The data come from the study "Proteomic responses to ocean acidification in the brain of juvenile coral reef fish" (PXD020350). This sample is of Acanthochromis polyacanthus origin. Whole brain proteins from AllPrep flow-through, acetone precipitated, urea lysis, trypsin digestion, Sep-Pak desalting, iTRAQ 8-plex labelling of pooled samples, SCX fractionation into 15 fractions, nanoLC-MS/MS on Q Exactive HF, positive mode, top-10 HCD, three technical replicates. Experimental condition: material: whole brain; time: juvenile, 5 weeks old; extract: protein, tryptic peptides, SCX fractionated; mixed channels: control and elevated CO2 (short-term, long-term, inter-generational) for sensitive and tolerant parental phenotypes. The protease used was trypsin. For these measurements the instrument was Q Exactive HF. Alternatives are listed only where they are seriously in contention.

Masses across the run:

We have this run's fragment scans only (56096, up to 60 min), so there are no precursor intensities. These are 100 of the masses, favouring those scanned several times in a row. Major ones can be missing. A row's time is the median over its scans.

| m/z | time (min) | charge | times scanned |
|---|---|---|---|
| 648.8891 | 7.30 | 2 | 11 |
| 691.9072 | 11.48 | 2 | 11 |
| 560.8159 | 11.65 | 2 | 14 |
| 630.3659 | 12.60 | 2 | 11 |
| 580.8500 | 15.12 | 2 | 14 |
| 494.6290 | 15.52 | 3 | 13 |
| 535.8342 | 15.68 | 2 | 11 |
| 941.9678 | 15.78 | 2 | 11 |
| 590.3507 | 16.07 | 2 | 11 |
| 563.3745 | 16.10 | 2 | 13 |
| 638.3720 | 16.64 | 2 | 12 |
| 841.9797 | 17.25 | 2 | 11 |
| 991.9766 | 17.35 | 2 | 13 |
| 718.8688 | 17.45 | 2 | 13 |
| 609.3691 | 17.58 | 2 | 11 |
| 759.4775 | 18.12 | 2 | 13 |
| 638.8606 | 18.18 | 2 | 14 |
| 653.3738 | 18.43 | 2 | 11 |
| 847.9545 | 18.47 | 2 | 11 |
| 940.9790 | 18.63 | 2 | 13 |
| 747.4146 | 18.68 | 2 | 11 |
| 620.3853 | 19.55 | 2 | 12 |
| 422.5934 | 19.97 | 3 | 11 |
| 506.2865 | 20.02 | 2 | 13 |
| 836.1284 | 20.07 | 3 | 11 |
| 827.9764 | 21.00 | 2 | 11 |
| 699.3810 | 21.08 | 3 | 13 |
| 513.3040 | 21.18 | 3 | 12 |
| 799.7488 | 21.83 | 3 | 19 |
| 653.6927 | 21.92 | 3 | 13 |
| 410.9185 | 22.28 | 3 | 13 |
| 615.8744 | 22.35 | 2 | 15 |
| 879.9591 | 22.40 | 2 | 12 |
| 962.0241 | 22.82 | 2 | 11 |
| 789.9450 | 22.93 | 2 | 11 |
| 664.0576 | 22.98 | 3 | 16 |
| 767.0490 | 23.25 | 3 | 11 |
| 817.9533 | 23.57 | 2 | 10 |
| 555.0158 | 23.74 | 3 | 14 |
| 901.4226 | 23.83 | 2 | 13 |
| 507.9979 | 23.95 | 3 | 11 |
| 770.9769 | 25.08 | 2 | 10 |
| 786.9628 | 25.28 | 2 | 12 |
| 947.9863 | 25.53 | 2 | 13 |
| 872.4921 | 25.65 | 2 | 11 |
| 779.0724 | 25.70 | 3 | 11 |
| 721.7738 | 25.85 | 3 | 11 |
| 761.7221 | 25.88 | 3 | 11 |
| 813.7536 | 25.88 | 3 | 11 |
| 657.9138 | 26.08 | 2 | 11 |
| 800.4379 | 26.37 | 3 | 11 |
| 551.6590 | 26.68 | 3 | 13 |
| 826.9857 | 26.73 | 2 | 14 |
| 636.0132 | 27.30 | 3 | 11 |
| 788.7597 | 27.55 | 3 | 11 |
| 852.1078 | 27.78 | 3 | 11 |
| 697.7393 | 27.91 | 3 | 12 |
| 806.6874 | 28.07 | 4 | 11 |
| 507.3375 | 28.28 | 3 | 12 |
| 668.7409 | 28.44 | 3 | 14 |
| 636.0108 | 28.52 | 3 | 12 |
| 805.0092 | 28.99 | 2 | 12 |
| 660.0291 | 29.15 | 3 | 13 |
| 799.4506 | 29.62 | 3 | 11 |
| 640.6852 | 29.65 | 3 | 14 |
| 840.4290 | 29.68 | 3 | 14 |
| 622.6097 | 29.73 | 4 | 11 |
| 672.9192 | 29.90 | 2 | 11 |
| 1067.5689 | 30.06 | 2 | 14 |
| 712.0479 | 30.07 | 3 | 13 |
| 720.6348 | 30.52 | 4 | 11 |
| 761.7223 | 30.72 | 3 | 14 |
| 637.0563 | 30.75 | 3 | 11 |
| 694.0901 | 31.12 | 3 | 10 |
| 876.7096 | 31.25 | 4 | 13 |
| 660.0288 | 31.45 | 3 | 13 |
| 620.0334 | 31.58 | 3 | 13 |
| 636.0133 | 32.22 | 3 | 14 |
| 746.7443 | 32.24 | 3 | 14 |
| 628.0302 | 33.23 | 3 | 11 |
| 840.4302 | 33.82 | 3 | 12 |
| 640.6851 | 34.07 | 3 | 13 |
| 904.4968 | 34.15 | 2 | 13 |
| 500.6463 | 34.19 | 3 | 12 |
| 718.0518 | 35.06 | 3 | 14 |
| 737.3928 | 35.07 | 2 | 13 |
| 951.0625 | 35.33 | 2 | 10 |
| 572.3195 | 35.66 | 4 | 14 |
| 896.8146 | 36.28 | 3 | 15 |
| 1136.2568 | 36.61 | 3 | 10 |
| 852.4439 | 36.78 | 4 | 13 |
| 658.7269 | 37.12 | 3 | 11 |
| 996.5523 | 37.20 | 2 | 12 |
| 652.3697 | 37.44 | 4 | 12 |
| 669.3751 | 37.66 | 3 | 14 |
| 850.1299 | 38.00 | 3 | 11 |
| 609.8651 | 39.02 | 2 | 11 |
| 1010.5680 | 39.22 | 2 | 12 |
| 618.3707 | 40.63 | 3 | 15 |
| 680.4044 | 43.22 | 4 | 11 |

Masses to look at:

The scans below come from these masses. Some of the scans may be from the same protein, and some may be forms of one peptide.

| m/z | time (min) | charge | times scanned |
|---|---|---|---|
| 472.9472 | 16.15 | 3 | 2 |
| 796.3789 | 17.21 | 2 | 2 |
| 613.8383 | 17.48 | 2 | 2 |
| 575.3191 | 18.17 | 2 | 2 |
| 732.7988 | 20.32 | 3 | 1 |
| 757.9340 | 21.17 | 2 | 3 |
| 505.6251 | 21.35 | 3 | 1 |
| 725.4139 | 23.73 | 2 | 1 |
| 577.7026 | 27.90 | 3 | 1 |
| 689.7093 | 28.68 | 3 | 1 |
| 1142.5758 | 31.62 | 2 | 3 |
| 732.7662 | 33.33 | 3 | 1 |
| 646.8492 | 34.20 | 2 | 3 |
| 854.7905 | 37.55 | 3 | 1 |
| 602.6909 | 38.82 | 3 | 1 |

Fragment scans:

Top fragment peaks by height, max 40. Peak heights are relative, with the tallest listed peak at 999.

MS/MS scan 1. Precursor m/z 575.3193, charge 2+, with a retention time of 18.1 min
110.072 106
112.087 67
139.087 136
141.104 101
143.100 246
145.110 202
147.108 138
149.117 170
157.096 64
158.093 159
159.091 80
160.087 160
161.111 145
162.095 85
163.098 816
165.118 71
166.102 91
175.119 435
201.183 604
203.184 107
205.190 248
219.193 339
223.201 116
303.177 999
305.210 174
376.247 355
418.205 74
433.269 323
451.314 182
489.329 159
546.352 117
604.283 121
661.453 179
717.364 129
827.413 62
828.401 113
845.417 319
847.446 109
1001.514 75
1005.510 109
Call: [iTRAQ8plex]-QLWDGAR
Reliability: 99%
Could also be: none close
Source protein: Neuroplastin (A0A3Q1EPQ9)
Fragment matches: 112.087 immonium R-NH3, 158.093 y1-NH3, 159.091 immonium W, 175.119 y1, 303.177 y3, 305.210 tag ion, 418.205 y4, 433.269 b1, 546.352 b2, 604.283 y5, 717.364 y6, 847.446 b4

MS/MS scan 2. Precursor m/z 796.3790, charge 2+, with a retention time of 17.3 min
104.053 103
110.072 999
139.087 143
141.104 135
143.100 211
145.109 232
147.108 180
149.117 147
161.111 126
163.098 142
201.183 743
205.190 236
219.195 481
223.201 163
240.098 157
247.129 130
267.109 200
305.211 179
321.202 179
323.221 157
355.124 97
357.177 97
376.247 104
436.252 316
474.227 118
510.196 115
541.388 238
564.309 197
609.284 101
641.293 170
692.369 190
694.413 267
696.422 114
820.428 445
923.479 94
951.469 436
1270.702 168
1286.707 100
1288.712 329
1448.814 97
Call: [iTRAQ8plex]-MQQQMHEQDL
Reliability: 99%
Could also be: none close
Source protein: Septin (A0A3Q1EHL7)
Fragment matches: 104.053 immonium M, 110.072 immonium H, 247.129 y2, 305.211 tag ion, 357.177 y3-H2O, 436.252 b1, 510.196 internal HEQD, 564.309 b2, 609.284 b7²⁺, 641.293 y5, 692.369 b3, 820.428 b4, 923.479 a5, 951.469 b5

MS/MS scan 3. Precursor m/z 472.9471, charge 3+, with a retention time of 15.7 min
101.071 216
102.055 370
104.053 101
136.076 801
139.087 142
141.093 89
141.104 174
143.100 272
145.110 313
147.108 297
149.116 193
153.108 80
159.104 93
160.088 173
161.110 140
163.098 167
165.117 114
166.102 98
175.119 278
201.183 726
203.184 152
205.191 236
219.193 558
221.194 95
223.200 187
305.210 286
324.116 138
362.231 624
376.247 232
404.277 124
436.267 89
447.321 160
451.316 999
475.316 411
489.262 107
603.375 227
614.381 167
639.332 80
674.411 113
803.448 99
Call: [iTRAQ8plex]-GLQAEYK[iTRAQ8plex]
Reliability: 99%
Could also be: none close
Source protein: Very-long-chain 3-oxoacyl-CoA reductase-B-like (A0A3Q1G8J6)
Fragment matches: 101.071 immonium Q, 102.055 immonium E, 136.076 immonium Y, 305.210 tag ion, 362.231 b1, 447.321 a2, 451.316 y1, 475.316 b2, 603.375 b3, 614.381 y2, 674.411 b4, 803.448 b5

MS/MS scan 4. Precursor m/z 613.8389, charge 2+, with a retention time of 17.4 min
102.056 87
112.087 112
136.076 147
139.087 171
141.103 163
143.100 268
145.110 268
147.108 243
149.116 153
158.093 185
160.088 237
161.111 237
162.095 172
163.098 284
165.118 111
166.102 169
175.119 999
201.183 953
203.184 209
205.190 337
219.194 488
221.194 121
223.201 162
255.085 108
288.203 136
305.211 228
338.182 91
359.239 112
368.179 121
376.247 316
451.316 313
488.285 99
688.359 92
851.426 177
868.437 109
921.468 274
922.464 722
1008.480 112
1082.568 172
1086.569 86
Call: [iTRAQ8plex]-AYAEELAR
Reliability: 99%
Could also be: none close
Source protein: Very-long-chain 3-oxoacyl-CoA reductase-B-like (A0A3Q1G8J6)
Fragment matches: 102.056 immonium E, 112.087 immonium R-NH3, 136.076 immonium Y, 158.093 y1-NH3, 175.119 y1, 305.211 tag ion, 359.239 y3, 376.247 b1, 488.285 y4, 688.359 y6, 851.426 y7, 868.437 b5

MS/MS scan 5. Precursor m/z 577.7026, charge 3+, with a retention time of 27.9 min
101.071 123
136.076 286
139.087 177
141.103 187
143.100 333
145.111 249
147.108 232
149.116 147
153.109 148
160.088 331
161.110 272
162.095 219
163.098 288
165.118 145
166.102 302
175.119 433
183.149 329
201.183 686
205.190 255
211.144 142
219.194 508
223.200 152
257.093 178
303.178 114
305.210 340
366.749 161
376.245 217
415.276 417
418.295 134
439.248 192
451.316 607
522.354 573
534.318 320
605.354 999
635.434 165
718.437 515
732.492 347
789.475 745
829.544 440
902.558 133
Call: [iTRAQ8plex]-SAAAIALPPIAK[iTRAQ8plex]
Reliability: 99%
Could also be: none close
Source protein: Neurobeachin (NBEA, A0A3Q1FKV7)
Fragment matches: 183.149 internal LP-CO, 211.144 internal LP, 305.210 tag ion, 366.749 y4²⁺, 415.276 y5²⁺, 451.316 y1, 522.354 y2, 534.318 b3, 605.354 b4, 635.434 y3, 718.437 b5, 732.492 y4, 789.475 b6, 829.544 y5, 902.558 b7

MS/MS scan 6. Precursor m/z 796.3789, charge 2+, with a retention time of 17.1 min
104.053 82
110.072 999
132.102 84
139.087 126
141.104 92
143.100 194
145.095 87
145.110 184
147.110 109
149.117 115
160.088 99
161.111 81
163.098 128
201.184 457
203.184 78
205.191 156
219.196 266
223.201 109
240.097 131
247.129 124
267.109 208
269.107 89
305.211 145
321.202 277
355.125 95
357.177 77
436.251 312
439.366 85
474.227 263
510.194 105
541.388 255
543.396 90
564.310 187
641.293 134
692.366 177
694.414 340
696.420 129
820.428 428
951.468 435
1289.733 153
Same precursor as scan 2 and at about the same time. Shared peaks include that scan's b1, b2, b3, b4, b5, y2 and y5.
Call: [iTRAQ8plex]-MQQQMHEQDL
Reliability: 99%
Could also be: none close
Source protein: Septin (A0A3Q1EHL7)
Fragment matches: 104.053 immonium M, 110.072 immonium H, 132.102 y1, 247.129 y2, 305.211 tag ion, 357.177 y3-H2O, 436.251 b1, 510.194 internal HEQD, 564.310 b2, 641.293 y5, 692.366 b3, 820.428 b4, 951.468 b5

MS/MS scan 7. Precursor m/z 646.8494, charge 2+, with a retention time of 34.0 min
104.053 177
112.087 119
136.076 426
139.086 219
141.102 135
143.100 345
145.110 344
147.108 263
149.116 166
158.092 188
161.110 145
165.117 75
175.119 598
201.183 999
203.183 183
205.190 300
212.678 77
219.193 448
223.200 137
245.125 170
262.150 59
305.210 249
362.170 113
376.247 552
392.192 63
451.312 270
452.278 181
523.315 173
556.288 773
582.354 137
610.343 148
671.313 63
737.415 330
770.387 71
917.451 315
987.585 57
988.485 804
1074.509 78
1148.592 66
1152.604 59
Call: [iTRAQ8plex]-AFVDFFSR
Reliability: 99%
Could also be: none close
Source protein: Very-long-chain 3-oxoacyl-CoA reductase-B-like (A0A3Q1G8J6)
Fragment matches: 112.087 immonium R-NH3, 158.092 y1-NH3, 175.119 y1, 245.125 y2-NH3, 262.150 y2, 305.210 tag ion, 362.170 internal FVD, 376.247 b1, 392.192 y3-NH3, 523.315 b2, 556.288 y4, 671.313 y5, 737.415 b4, 770.387 y6, 917.451 y7

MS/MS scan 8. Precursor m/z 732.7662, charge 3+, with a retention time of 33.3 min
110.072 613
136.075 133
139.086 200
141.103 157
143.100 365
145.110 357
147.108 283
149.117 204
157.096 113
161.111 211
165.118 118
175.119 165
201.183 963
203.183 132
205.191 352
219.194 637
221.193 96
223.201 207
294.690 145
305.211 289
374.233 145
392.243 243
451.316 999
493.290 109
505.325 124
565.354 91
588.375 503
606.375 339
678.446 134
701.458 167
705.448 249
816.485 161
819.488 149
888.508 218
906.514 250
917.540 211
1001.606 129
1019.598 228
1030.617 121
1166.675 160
Call: [iTRAQ8plex]-STLVNSLFLTDLHK[iTRAQ8plex]
Reliability: 99%
Could also be: none close
Source protein: Septin (A0A3Q1EHL7)
Fragment matches: 110.072 immonium H, 294.690 y2²⁺, 305.211 tag ion, 392.243 b1, 451.316 y1, 493.290 b2, 588.375 y2, 606.375 b3, 701.458 y3, 705.448 b4, 816.485 y4, 819.488 b5, 888.508 b6-H2O, 906.514 b6, 917.540 y5, 1019.598 b7, 1030.617 y6, 1166.675 b8

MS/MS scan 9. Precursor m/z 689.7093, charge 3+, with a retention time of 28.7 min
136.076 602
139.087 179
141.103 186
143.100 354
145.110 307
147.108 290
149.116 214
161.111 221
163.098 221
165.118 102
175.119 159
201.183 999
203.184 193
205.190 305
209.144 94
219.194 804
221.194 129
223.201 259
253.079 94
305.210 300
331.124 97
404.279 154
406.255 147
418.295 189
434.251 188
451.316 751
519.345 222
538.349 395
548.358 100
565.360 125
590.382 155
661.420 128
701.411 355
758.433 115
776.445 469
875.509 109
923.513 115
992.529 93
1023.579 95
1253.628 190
Call: [iTRAQ8plex]-TIAADFSAGDIYSK[iTRAQ8plex]
Reliability: 99%
Could also be: none close
Source protein: Very-long-chain 3-oxoacyl-CoA reductase-B-like (A0A3Q1G8J6)
Fragment matches: 136.076 immonium Y, 305.210 tag ion, 331.124 internal SAGD, 406.255 b1, 451.316 y1, 519.345 b2, 538.349 y2, 590.382 b3, 661.420 b4, 701.411 y3, 758.433 b5-H2O, 776.445 b5, 923.513 b6, 992.529 b7-H2O, 1253.628 b10

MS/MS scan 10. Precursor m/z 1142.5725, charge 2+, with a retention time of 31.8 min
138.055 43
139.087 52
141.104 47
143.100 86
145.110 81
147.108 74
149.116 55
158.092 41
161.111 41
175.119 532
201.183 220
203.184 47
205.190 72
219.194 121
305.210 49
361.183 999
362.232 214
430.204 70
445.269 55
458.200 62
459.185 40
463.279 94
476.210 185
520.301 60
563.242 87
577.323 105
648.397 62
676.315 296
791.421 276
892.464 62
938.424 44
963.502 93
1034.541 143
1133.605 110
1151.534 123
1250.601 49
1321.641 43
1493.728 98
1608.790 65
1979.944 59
Call: not identified

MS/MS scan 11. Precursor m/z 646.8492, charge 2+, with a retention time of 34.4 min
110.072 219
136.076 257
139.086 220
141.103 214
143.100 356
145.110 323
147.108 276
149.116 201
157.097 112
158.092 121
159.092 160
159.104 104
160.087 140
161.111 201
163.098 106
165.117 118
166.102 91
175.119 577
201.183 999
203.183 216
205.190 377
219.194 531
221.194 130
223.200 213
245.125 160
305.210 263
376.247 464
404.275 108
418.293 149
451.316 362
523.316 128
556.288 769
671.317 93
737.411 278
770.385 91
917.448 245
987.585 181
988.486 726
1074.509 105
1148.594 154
The same precursor as scan 7 and at about the same time. Recurring here: scan 7's b1, b2, b4, y1, y4, y5, y6 and y7.
Call: [iTRAQ8plex]-AFVDFFSR
Reliability: 99%
Could also be: none close
Source protein: Very-long-chain 3-oxoacyl-CoA reductase-B-like (A0A3Q1G8J6)
Fragment matches: 158.092 y1-NH3, 175.119 y1, 245.125 y2-NH3, 305.210 tag ion, 376.247 b1, 523.316 b2, 556.288 y4, 671.317 y5, 737.411 b4, 770.385 y6, 917.448 y7

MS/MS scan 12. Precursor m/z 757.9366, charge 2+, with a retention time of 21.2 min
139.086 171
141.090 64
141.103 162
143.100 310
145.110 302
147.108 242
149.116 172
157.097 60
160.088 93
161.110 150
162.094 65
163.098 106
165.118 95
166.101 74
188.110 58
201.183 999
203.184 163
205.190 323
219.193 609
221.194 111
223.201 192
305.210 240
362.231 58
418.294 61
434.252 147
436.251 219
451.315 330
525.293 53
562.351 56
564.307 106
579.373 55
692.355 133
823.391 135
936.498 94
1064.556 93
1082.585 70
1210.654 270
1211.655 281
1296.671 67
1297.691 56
Call: [iTRAQ8plex]-MQQMLQK[iTRAQ8plex]
Reliability: 90%
Could also be: none close
Source protein: Septin (A0A3Q1EHL7)
Fragment matches: 305.210 tag ion, 436.251 b1, 451.315 y1, 562.351 y2-NH3, 564.307 b2, 579.373 y2, 936.498 b5, 1064.556 b6

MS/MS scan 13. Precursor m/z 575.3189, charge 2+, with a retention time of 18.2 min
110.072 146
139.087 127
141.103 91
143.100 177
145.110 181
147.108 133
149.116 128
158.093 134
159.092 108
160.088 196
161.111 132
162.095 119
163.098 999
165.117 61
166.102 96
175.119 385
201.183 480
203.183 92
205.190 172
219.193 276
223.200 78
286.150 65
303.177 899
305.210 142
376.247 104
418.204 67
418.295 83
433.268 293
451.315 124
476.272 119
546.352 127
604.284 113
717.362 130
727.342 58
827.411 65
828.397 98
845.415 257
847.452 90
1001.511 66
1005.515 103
The same precursor as scan 1 and at about the same time. The peaks in common include scan 1's b1, b2, b4, y1, y3, y4, y5 and y6.
Call: [iTRAQ8plex]-QLWDGAR
Reliability: 99%
Could also be: none close
Source protein: Neuroplastin (A0A3Q1EPQ9)
Fragment matches: 158.093 y1-NH3, 159.092 immonium W, 175.119 y1, 286.150 y3-NH3, 303.177 y3, 305.210 tag ion, 418.204 y4, 433.268 b1, 546.352 b2, 604.284 y5, 717.362 y6, 847.452 b4

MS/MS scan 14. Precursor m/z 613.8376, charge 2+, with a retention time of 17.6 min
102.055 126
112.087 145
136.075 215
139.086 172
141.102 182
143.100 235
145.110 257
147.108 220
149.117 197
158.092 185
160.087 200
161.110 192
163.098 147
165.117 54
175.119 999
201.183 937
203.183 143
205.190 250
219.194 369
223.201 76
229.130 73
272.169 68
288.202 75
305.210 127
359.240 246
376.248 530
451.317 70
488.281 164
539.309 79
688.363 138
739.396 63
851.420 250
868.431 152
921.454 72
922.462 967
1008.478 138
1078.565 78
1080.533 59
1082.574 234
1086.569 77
Same precursor as scan 4 and at about the same time. The peaks in common include that scan's b1, b5, y1, y3, y4, y6 and y7.
Call: [iTRAQ8plex]-AYAEELAR
Reliability: 99%
Could also be: none close
Source protein: Very-long-chain 3-oxoacyl-CoA reductase-B-like (A0A3Q1G8J6)
Fragment matches: 102.055 immonium E, 112.087 immonium R-NH3, 136.075 immonium Y, 158.092 y1-NH3, 175.119 y1, 229.130 y2-NH3, 305.210 tag ion, 359.240 y3, 376.248 b1, 488.281 y4, 539.309 b2, 688.363 y6, 739.396 b4, 851.420 y7, 868.431 b5

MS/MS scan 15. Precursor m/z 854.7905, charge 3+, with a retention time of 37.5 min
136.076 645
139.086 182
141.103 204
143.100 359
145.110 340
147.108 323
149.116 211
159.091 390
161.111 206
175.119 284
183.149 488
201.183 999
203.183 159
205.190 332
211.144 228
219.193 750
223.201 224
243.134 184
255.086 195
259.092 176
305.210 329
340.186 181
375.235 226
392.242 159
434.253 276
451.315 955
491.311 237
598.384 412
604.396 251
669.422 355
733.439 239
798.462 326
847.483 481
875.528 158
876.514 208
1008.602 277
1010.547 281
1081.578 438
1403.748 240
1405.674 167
Call: [iTRAQ8plex]-SVLENYALEDDPIEAFK[iTRAQ8plex] via the M+1 peak
Reliability: 99%
Could also be: none close
Source protein: Mitochondrial import inner membrane translocase subunit TIM50 (A0A3Q1GIZ5)
Fragment matches: 136.076 immonium Y, 305.210 tag ion, 340.186 internal PIE, 392.242 b1, 451.315 y1, 491.311 b2, 598.384 y2, 604.396 b3, 669.422 y3, 733.439 b4, 798.462 y4, 847.483 b5, 1008.602 y6, 1010.547 b6, 1081.578 b7

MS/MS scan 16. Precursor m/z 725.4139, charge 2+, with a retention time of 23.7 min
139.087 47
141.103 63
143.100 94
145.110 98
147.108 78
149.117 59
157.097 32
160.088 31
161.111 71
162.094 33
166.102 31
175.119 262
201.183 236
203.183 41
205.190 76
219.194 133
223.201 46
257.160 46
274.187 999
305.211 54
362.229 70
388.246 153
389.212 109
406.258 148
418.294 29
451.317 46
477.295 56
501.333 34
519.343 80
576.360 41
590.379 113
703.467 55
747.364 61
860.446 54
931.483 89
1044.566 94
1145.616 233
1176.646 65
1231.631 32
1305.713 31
Call: [iTRAQ8plex]-TIALSGVDDVR
Reliability: 99%
Could also be: none close
Source protein: Mitochondrial import inner membrane translocase subunit TIM50 (A0A3Q1GIZ5)
Fragment matches: 157.097 internal GV, 175.119 y1, 257.160 y2-NH3, 274.187 y2, 305.211 tag ion, 389.212 y3, 406.258 b1, 501.333 b2-H2O, 519.343 b2, 590.379 b3, 703.467 b4, 747.364 y7, 860.446 y8, 931.483 y9, 1044.566 y10, 1176.646 b9

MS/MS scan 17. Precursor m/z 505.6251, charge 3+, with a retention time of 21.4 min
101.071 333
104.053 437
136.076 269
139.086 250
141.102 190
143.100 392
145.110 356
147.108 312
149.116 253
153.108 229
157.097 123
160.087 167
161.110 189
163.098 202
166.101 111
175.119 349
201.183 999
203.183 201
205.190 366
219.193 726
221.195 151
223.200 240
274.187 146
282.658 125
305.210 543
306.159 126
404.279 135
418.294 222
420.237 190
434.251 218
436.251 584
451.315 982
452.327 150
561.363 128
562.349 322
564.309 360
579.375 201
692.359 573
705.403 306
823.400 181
The same neutral mass as scan 12, at another charge and at about the same time. Shared peaks include that scan's b1, b2, y1 and y2.
Call: [iTRAQ8plex]-MQQMLQK[iTRAQ8plex]
Reliability: 99%
Could also be: none close
Source protein: Septin (A0A3Q1EHL7)
Fragment matches: 101.071 immonium Q, 104.053 immonium M, 305.210 tag ion, 436.251 b1, 451.315 y1, 561.363 y2-H2O, 562.349 y2-NH3, 564.309 b2, 579.375 y2, 692.359 b3, 823.400 b4

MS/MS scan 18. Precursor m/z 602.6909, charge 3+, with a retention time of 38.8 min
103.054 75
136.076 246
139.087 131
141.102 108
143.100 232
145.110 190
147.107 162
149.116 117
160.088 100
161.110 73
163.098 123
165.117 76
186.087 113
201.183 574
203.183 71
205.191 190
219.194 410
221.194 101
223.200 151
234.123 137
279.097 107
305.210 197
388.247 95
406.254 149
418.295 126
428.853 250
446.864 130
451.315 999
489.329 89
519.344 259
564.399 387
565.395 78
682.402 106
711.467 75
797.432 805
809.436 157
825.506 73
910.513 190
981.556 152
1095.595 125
Call: [iTRAQ8plex]-TLYDLANFLK[iTRAQ8plex]
Reliability: 99%
Could also be: none close
Source protein: Mitochondrial import inner membrane translocase subunit TIM50 (A0A3Q1GIZ5)
Fragment matches: 136.076 immonium Y, 186.087 internal AN, 279.097 internal YD, 305.210 tag ion, 406.254 b1, 451.315 y1, 519.344 b2, 564.399 y2, 682.402 b3, 711.467 y3, 797.432 b4, 825.506 y4, 910.513 b5, 981.556 b6, 1095.595 b7

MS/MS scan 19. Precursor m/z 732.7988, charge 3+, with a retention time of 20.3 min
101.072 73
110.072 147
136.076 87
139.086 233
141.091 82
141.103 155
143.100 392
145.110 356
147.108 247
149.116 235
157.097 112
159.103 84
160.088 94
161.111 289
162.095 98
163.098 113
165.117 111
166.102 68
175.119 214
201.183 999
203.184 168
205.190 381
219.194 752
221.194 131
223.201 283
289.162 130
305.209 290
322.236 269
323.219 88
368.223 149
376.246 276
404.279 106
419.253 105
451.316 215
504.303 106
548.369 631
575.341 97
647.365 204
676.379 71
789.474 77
Call: [iTRAQ8plex]-AQATISVLQK[iTRAQ8plex]PK[iTRAQ8plex]
Reliability: 99%
Could also be: none close
Source protein: Neuroplastin (A0A3Q1EPQ9)
Fragment matches: 101.072 immonium Q, 305.209 tag ion, 376.246 b1, 451.316 y1, 504.303 b2, 548.369 y2, 575.341 b3, 676.379 b4, 789.474 b5

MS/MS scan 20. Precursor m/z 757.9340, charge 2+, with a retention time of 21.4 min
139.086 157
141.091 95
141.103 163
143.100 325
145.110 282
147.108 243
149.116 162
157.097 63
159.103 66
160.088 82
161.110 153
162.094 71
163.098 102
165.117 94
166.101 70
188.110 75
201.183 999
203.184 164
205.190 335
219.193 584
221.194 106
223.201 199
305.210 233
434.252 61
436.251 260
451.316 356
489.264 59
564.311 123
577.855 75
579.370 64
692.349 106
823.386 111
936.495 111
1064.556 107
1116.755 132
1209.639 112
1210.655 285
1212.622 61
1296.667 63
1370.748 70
The same neutral mass as scan 17, at another charge and at about the same time. Recurring here: that scan's b1, b2, y1 and y2.
Call: [iTRAQ8plex]-MQQMLQK[iTRAQ8plex]
Reliability: 90%
Could also be: none close
Source protein: Septin (A0A3Q1EHL7)
Fragment matches: 305.210 tag ion, 436.251 b1, 451.316 y1, 564.311 b2, 579.370 y2, 936.495 b5, 1064.556 b6

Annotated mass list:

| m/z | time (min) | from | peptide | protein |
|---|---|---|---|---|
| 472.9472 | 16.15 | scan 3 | [iTRAQ8plex]-GLQAEYK[iTRAQ8plex] | Very-long-chain 3-oxoacyl-CoA reductase-B-like (A0A3Q1G8J6) |
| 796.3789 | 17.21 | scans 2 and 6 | [iTRAQ8plex]-MQQQMHEQDL | Septin (A0A3Q1EHL7) |
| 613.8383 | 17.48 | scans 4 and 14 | [iTRAQ8plex]-AYAEELAR | Very-long-chain 3-oxoacyl-CoA reductase-B-like (A0A3Q1G8J6) |
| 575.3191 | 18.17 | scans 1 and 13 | [iTRAQ8plex]-QLWDGAR | Neuroplastin (A0A3Q1EPQ9) |
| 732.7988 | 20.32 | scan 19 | [iTRAQ8plex]-AQATISVLQK[iTRAQ8plex]PK[iTRAQ8plex] | Neuroplastin (A0A3Q1EPQ9) |
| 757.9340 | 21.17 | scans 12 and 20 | [iTRAQ8plex]-MQQMLQK[iTRAQ8plex] | Septin (A0A3Q1EHL7) |
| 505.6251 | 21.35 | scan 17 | [iTRAQ8plex]-MQQMLQK[iTRAQ8plex] | Septin (A0A3Q1EHL7) |
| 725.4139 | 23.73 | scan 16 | [iTRAQ8plex]-TIALSGVDDVR | Mitochondrial import inner membrane translocase subunit TIM50 (A0A3Q1GIZ5) |
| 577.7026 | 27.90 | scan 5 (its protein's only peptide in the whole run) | [iTRAQ8plex]-SAAAIALPPIAK[iTRAQ8plex] | NBEA (rests on one peptide) |
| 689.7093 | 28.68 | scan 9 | [iTRAQ8plex]-TIAADFSAGDIYSK[iTRAQ8plex] | Very-long-chain 3-oxoacyl-CoA reductase-B-like (A0A3Q1G8J6) |
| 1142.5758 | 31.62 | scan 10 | unassigned | - |
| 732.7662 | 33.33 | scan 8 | [iTRAQ8plex]-STLVNSLFLTDLHK[iTRAQ8plex] | Septin (A0A3Q1EHL7) |
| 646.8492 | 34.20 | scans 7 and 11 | [iTRAQ8plex]-AFVDFFSR | Very-long-chain 3-oxoacyl-CoA reductase-B-like (A0A3Q1G8J6) |
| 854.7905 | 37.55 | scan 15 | [iTRAQ8plex]-SVLENYALEDDPIEAFK[iTRAQ8plex] via the M+1 peak | Mitochondrial import inner membrane translocase subunit TIM50 (A0A3Q1GIZ5) |
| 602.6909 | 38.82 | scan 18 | [iTRAQ8plex]-TLYDLANFLK[iTRAQ8plex] | Mitochondrial import inner membrane translocase subunit TIM50 (A0A3Q1GIZ5) |

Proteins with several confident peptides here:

- Scans 1, 13 and 19: 2 peptides of Neuroplastin (A0A3Q1EPQ9). These scans cover residues 73-79 and 134-145 of its 391 residues.
- Scans 2, 6, 8, 12, 17 and 20: 3 peptides of Septin (A0A3Q1EHL7). These scans cover residues 111-124 and 408-424 of its 424 residues.
- Scans 3, 4, 7, 9, 11 and 14: 4 peptides of Very-long-chain 3-oxoacyl-CoA reductase-B-like (A0A3Q1G8J6). These scans cover residues 71-78, 110-123 and 214-228 of its 320 residues.
- Scans 15, 16 and 18: 3 peptides of Mitochondrial import inner membrane translocase subunit TIM50 (A0A3Q1GIZ5). These scans cover residues 298-335 of its 375 residues.